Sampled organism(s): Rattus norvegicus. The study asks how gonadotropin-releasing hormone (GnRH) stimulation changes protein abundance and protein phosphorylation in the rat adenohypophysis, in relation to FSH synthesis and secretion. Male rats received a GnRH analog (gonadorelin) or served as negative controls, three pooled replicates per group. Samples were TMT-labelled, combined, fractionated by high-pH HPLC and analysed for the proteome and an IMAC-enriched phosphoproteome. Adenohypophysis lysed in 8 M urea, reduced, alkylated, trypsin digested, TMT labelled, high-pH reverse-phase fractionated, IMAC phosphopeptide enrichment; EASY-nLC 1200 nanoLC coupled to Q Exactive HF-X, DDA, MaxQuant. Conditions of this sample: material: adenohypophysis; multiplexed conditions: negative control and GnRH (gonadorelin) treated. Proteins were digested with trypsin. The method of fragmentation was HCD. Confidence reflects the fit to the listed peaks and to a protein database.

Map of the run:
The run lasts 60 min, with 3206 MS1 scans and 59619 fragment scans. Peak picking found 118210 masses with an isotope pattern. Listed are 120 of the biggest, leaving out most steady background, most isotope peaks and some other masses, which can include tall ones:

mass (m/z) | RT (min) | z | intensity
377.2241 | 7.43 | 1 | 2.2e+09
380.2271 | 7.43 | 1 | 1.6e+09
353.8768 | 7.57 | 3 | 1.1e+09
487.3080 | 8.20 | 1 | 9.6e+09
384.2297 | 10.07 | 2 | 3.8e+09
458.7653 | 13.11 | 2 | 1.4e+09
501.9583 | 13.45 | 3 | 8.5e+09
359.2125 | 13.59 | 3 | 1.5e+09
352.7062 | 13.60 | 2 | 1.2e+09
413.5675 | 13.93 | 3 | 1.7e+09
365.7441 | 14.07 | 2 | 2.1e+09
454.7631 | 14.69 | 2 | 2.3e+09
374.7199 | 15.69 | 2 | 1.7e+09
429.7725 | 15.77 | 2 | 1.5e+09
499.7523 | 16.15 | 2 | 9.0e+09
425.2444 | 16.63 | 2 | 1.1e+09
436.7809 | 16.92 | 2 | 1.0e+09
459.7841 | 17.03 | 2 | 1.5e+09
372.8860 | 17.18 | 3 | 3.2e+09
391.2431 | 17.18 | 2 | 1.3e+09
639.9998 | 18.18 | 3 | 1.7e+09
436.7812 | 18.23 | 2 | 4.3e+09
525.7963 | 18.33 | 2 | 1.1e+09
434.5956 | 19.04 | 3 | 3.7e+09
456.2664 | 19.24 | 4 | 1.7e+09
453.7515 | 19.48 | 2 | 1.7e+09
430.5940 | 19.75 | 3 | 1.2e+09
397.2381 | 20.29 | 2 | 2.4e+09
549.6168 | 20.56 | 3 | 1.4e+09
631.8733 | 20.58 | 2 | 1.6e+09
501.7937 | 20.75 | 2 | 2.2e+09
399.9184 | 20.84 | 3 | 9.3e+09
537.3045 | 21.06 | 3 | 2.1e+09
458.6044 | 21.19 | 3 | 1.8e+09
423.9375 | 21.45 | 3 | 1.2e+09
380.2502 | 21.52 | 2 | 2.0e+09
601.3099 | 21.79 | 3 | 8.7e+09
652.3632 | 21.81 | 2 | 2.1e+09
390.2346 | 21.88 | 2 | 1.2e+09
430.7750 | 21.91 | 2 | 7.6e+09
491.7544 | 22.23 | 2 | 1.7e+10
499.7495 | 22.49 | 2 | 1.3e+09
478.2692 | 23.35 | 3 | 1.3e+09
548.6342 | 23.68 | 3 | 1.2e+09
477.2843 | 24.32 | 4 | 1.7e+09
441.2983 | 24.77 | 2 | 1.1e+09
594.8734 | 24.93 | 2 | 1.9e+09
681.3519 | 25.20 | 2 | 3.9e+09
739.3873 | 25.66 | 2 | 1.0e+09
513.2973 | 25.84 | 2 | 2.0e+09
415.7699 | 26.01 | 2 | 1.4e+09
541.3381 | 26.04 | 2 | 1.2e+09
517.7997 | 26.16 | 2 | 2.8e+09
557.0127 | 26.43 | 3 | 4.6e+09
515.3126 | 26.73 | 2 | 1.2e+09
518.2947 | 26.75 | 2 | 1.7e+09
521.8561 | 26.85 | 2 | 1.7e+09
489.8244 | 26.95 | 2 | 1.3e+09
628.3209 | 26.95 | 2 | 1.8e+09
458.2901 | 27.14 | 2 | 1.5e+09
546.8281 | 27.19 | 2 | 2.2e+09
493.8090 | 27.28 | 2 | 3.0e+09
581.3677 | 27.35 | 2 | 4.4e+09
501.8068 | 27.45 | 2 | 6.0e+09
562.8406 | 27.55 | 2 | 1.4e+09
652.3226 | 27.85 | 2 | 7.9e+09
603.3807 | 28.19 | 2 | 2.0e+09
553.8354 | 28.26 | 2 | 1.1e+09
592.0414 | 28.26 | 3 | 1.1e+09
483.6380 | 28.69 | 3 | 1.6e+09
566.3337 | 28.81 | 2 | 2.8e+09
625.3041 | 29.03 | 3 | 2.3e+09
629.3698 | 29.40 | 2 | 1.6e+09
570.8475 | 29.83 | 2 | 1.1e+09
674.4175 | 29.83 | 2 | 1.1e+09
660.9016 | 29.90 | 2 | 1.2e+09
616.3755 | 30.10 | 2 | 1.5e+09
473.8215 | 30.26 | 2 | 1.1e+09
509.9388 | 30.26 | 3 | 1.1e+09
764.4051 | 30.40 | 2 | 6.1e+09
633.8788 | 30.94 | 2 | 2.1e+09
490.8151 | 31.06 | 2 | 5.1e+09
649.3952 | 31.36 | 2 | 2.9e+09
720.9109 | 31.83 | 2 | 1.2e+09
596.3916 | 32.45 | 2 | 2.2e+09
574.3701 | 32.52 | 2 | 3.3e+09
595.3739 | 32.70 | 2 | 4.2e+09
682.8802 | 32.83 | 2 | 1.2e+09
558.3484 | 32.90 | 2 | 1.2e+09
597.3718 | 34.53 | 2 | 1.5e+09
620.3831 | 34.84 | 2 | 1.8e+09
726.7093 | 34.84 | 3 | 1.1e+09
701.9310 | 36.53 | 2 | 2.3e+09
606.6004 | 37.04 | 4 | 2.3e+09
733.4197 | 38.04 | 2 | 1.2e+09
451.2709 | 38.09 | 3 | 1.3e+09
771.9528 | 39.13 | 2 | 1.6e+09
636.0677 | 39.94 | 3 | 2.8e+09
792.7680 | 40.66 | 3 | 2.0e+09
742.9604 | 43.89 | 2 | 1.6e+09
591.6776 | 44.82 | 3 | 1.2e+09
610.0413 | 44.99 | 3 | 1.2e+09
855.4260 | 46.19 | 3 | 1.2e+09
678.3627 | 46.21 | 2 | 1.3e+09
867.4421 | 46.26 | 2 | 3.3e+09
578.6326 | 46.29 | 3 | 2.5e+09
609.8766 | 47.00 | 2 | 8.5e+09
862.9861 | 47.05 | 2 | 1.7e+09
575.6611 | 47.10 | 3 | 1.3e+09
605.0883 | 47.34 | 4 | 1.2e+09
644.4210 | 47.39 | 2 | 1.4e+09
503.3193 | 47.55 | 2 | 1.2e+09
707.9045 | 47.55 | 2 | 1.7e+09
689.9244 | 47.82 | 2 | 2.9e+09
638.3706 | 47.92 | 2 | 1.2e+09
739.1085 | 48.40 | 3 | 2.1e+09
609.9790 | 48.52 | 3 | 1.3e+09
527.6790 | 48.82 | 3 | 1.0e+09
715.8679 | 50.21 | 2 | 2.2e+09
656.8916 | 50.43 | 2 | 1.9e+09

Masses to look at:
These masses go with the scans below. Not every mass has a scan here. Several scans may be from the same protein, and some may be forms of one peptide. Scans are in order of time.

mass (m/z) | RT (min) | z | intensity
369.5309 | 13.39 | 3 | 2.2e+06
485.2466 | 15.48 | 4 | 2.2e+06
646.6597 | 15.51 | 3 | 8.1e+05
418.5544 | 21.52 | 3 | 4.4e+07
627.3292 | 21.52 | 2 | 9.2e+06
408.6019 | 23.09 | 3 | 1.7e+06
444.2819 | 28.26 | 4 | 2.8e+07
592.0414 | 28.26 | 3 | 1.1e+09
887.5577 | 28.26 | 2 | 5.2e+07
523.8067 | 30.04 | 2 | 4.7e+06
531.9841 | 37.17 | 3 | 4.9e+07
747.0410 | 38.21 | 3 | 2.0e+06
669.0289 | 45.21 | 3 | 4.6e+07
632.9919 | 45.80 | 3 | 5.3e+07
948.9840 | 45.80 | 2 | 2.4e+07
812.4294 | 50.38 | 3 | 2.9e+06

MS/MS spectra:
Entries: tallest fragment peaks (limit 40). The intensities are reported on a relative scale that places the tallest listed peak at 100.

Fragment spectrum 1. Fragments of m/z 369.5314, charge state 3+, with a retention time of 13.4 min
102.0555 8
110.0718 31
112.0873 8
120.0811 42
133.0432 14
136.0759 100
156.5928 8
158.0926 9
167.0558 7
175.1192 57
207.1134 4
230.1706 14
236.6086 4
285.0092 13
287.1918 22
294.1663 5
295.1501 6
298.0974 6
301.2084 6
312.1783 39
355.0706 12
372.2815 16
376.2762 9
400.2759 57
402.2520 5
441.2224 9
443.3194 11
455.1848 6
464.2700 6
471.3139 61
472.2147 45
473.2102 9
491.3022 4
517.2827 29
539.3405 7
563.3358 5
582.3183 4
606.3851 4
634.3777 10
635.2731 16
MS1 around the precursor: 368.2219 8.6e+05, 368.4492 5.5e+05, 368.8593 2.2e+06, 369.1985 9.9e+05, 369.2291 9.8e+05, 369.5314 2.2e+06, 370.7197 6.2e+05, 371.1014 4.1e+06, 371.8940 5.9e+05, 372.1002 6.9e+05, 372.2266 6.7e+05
Best hit: (+229.16)-GLAYC(+57.02)HR selected as M+1
Est. probability: 0.99
From: Cyclin-dependent kinase 18 (Cdk18, O35832) (or a close relative)
Fragment annotation:
imm. H 110.07
imm. R-NH3 112.09
imm. C(cam) 133.04
imm. Y 136.08
y2^2 156.59
y1-NH3 158.09
y1 175.12
cleaved tag 230.17
y3^2 236.61
b1 287.19
y2-H2O 294.17
y2-NH3 295.15
C(+57.02)H internal 298.10
y2 312.18
a2 372.28
b2 400.28
a3 443.32
y3-NH3 455.18
b3 471.31
a4 606.39
b4 634.38
y4 635.27

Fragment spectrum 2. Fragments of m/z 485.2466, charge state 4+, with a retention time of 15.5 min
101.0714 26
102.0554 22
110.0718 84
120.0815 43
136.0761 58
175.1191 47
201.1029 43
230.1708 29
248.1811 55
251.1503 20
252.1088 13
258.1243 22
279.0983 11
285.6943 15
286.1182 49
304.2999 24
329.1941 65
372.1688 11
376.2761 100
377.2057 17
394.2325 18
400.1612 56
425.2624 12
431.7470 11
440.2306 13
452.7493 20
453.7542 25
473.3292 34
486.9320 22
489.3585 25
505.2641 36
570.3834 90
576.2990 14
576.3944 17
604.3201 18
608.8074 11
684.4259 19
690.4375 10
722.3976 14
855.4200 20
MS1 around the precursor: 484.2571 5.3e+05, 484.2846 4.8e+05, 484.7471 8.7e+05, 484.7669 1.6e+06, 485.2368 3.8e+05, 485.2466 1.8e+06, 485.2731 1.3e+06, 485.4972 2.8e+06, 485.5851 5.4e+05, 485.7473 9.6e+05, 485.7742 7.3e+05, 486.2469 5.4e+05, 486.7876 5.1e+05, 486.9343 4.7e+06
Best hit: (+229.16)-M(+15.99)QAEQLHNHFQPGR
Est. probability: 0.99
From: Tafazzin family protein (Tafazzin, A0A0G2K0X0)
Fragment annotation:
imm. Q 101.07
imm. E 102.06
imm. H 110.07
imm. F 120.08
y1 175.12
cleaved tag 230.17
y3 329.19
b1 377.21
b2 505.26
b3 576.30
y5 604.32
y10-NH3^2 608.81
y7 855.42

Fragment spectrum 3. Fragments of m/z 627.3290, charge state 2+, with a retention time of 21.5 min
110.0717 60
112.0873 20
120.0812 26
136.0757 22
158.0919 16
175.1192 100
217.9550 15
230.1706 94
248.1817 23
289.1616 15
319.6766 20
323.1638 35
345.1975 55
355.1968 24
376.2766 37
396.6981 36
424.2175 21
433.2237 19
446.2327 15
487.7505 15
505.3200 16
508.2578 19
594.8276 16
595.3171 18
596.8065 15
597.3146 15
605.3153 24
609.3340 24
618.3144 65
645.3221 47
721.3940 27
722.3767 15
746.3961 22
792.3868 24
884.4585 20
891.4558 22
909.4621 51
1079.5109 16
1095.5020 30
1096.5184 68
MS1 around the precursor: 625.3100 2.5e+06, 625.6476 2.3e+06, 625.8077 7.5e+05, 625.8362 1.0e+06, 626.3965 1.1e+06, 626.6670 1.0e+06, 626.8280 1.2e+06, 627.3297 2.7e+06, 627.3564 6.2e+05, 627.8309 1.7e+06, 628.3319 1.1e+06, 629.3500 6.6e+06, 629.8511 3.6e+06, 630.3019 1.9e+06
Best hit: (+229.16)-DYHFVTSR
Est. probability: 0.99
From: Disks large homolog 1 (Dlg1, Q62696)
Fragment annotation:
imm. H 110.07
imm. R-NH3 112.09
imm. F 120.08
imm. Y 136.08
y1-NH3 158.09
y1 175.12
cleaved tag 230.17
b1 345.20
b4^2 396.70
b5^2 446.23
b6-H2O^2 487.75
b2 508.26
y5 609.33
b3 645.32
y6 746.40
b4 792.39
b5 891.46
y7 909.46

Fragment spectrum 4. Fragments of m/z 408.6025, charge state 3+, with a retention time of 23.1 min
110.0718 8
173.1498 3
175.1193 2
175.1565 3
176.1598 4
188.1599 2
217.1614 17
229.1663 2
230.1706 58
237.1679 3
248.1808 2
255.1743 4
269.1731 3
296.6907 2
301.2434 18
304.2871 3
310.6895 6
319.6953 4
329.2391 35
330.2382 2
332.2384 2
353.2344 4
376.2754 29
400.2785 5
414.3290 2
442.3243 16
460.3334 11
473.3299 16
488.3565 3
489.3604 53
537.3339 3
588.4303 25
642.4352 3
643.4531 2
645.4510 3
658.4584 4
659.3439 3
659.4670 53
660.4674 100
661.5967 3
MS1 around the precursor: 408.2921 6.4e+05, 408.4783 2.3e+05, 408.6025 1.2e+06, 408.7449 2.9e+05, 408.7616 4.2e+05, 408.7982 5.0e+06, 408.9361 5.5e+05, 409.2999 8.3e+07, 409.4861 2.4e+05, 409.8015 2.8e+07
Best hit: (+229.16)-GLHTLPK(+229.16)
Est. probability: 0.55
From: Slit homolog 3 protein (Slit3, O88280), if the peptide is right
Fragment annotation:
imm. H 110.07
cleaved tag 230.17
y2^2 237.17
b3^2 269.17
b4-H2O^2 310.69
b4^2 319.70
y1 376.28
b2 400.28
y2 473.33
b3 537.33

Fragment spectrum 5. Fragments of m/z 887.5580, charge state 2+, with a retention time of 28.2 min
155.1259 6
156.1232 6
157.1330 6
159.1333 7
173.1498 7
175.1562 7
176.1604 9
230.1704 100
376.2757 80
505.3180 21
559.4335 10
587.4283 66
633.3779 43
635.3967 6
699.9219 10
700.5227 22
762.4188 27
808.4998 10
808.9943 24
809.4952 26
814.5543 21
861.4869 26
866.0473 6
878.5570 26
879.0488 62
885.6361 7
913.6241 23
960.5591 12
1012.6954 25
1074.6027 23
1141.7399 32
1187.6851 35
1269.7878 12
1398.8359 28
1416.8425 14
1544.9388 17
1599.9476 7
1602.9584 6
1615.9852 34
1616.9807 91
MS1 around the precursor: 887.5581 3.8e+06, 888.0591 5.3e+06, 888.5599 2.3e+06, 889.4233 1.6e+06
Best hit: (+229.16)-K(+229.16)LNVVEQEK(+229.16)
Est. probability: 0.99
From: Alpha-enolase (Eno1, P04764)
Fragment annotation:
cleaved tag 230.17
y1 376.28
y2 505.32
a1 559.43
b1 587.43
y3 633.38
b7^2 635.40
b8^2 699.92
y4 762.42
b3 814.55
y5 861.49
prec-H2O^2 878.56
prec-NH3^2 879.05
b4 913.62
y6 960.56
b5 1012.70
y7 1074.60
b6 1141.74
y8 1187.69
b7 1269.79
b8 1398.84

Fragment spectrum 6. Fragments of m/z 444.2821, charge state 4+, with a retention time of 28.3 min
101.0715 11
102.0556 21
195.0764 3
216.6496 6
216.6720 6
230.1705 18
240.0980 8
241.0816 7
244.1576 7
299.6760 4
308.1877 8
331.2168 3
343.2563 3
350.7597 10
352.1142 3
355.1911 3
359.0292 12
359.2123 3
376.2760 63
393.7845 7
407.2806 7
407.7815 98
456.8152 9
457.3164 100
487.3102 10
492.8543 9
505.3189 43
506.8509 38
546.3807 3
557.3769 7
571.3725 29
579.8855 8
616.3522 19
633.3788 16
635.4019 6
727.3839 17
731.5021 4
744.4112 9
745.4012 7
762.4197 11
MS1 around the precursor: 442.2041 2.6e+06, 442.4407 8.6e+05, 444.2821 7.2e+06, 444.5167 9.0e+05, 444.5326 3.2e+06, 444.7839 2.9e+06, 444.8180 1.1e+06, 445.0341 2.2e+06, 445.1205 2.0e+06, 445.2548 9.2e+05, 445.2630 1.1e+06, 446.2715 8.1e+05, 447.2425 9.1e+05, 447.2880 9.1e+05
Same neutral mass as scan 5, at another charge and at about the same time. Recurring here: scan 5's b7^2, y1, y2, y3 and y4.
Best hit: (+229.16)-K(+229.16)LNVVEQEK(+229.16)
Est. probability: 0.99
From: Alpha-enolase (Eno1, P04764)
Fragment annotation:
imm. Q 101.07
imm. E 102.06
cleaved tag 230.17
y2-H2O^2 244.16
y3-H2O^2 308.19
b2^2 350.76
y1 376.28
b3^2 407.78
b4^2 457.32
y2-H2O 487.31
y2 505.32
b5^2 506.85
b6^2 571.37
y3-NH3 616.35
y3 633.38
b7^2 635.40
y4-H2O 744.41
y4-NH3 745.40
y4 762.42

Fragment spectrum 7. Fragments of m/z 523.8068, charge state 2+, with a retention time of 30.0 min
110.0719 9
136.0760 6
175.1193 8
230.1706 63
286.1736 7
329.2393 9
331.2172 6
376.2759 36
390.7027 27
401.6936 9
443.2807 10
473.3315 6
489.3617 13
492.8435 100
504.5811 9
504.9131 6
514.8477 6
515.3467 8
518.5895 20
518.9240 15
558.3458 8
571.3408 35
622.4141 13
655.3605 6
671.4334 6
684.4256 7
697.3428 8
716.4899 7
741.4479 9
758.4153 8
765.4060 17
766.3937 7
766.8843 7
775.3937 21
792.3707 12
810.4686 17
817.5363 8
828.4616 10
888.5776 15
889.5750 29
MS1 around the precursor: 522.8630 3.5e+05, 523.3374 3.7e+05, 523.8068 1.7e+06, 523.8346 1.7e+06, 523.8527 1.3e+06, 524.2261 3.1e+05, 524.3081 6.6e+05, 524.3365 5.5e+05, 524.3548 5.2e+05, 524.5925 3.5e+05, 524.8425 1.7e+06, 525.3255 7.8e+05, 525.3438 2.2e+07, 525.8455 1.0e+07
Best hit: (+229.16)-VNQIGSVT
Est. probability: 0.99
From: Alpha-enolase (Eno1, P04764) (or a close relative)
Fragment annotation:
cleaved tag 230.17
b1 329.24
b2 443.28
b3 571.34
b4 684.43
b5 741.45
b6-H2O 810.47

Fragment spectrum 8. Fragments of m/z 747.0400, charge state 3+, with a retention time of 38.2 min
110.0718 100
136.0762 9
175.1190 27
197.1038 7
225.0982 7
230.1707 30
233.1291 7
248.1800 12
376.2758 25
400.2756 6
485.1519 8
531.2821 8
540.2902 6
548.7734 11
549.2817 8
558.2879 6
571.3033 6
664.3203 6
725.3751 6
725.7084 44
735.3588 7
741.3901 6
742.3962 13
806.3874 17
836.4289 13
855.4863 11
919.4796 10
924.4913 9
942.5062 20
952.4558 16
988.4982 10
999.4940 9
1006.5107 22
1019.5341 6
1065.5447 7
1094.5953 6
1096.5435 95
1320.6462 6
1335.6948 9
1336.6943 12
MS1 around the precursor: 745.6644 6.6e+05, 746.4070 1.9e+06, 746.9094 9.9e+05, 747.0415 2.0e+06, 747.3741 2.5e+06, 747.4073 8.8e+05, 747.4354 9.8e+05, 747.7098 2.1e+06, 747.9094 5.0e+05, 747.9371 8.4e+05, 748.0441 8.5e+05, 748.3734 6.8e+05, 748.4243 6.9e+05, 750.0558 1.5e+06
Best hit: (+229.16)-M(+15.99)SAEAALSHPYFQSLGER
Est. probability: 0.99
From: Cyclin-dependent kinase 18 (Cdk18, O35832)
Fragment annotation:
imm. H 110.07
imm. Y 136.08
y1 175.12
SH-CO internal 197.10
SH internal 225.10
cleaved tag 230.17
y9^2 548.77
b4 664.32
prec-CH4SO^3 725.71
b5 735.36
b6-CH4SO 742.40
b6 806.39
y7 836.43
b7-CH4SO 855.49
b7 919.48
b8-CH4SO 942.51
b8-H2O 988.50
y8 999.49
b8 1006.51
y9 1096.54
y11 1320.65

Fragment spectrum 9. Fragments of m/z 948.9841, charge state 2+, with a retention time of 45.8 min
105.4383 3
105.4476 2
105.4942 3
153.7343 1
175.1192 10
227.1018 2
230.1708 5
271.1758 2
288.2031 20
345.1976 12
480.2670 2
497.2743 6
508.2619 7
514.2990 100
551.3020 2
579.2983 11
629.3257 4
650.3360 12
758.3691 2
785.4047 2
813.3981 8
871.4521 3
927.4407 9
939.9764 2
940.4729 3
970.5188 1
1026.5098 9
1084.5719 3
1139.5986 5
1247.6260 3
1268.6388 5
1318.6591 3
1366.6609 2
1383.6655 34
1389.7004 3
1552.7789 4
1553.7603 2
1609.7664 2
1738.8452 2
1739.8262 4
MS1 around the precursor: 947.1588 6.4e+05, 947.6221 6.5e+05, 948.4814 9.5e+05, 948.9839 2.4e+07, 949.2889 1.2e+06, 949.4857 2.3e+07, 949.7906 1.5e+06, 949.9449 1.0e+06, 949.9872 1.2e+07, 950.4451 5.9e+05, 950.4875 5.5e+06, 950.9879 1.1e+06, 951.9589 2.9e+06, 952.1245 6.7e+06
Best hit: (+229.16)-DYAAYNVLEDPELR
Est. probability: 0.99
From: Glutaredoxin-related protein 5, mitochondrial (Glrx5, D4ADD7)
Fragment annotation:
y1 175.12
PE internal 227.10
cleaved tag 230.17
y2-NH3 271.18
y2 288.20
b1 345.20
a2 480.27
y4-NH3 497.27
b2 508.26
y4 514.30
a3 551.30
b3 579.30
y5 629.33
b4 650.34
y6 758.37
a5 785.40
b5 813.40
y7 871.45
b6 927.44
prec-H2O^2 939.98
prec-NH3^2 940.47
y8 970.52
b7 1026.51
y9 1084.57
b8 1139.60
y10 1247.63
b9 1268.64
y11 1318.66
b10 1383.67
y12 1389.70
y13 1552.78
b12 1609.77

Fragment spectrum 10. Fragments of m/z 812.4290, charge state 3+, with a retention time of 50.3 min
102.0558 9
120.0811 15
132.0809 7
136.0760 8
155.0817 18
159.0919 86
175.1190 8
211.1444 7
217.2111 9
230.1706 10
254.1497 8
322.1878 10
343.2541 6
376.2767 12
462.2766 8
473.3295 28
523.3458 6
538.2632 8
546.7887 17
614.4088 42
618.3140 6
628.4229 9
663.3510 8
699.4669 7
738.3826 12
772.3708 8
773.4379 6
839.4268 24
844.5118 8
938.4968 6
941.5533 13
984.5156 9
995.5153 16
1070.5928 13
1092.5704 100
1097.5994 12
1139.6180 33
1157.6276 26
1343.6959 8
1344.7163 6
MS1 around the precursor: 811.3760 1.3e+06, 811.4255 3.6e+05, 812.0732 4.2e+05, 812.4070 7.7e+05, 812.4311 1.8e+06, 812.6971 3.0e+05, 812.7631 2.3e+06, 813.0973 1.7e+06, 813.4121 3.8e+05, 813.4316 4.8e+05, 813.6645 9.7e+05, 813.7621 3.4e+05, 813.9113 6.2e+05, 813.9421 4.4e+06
Best hit: (+229.16)-LLGTPTEESWPGVTSISEFR
Est. probability: 0.99
From: Cyclin-dependent kinase 18 (Cdk18, O35832)
Fragment annotation:
imm. E 102.06
imm. F 120.08
PG internal 155.08
imm. W 159.09
y1 175.12
cleaved tag 230.17
PGV internal 254.15
y2 322.19
b1 343.25
y4 538.26
y10^2 546.79
b4 614.41
y6 738.38
y7 839.43
y8 938.50
b7 941.55
y9 995.52
b8 1070.59
y10 1092.57
b9-H2O 1139.62
b9 1157.63
b10 1343.70

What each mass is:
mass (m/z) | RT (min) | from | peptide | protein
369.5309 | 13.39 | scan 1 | (+229.16)-GLAYC(+57.02)HR selected as M+1 | Cdk18 (or a close relative)
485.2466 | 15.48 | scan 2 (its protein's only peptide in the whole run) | (+229.16)-M(+15.99)QAEQLHNHFQPGR | Tafazzin (rests on one peptide)
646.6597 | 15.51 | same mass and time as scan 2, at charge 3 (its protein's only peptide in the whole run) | (+229.16)-M(+15.99)QAEQLHNHFQPGR | Tafazzin (rests on one peptide)
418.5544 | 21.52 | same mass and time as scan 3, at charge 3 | (+229.16)-DYHFVTSR | Dlg1
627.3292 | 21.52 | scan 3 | (+229.16)-DYHFVTSR | Dlg1
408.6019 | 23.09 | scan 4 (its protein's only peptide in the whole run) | (+229.16)-GLHTLPK(+229.16) (uncertain) | Slit3, if the peptide is right (rests on one peptide)
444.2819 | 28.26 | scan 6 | (+229.16)-K(+229.16)LNVVEQEK(+229.16) | Eno1
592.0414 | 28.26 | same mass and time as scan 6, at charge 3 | (+229.16)-K(+229.16)LNVVEQEK(+229.16) | Eno1
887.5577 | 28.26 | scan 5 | (+229.16)-K(+229.16)LNVVEQEK(+229.16) | Eno1
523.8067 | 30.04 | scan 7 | (+229.16)-VNQIGSVT | Eno1 (or a close relative)
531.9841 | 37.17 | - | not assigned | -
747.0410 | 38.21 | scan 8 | (+229.16)-M(+15.99)SAEAALSHPYFQSLGER | Cdk18
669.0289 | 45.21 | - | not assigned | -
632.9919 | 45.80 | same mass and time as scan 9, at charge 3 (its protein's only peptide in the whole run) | (+229.16)-DYAAYNVLEDPELR | Glrx5 (rests on one peptide)
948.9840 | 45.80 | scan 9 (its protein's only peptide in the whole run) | (+229.16)-DYAAYNVLEDPELR | Glrx5 (rests on one peptide)
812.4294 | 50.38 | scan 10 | (+229.16)-LLGTPTEESWPGVTSISEFR | Cdk18

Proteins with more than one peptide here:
- Scans 1, 8 and 10: 3 peptides of Cyclin-dependent kinase 18 (Cdk18, O35832). These scans cover residues 229-235, 333-352 and 391-408 of its 451 residues. 1 of the peptides could also come from a close relative.
- Scans 5, 6 and 7: 2 peptides of Alpha-enolase (Eno1, P04764). These scans cover residues 81-89 and 344-351 of its 434 residues. 1 of the peptides could also come from a close relative.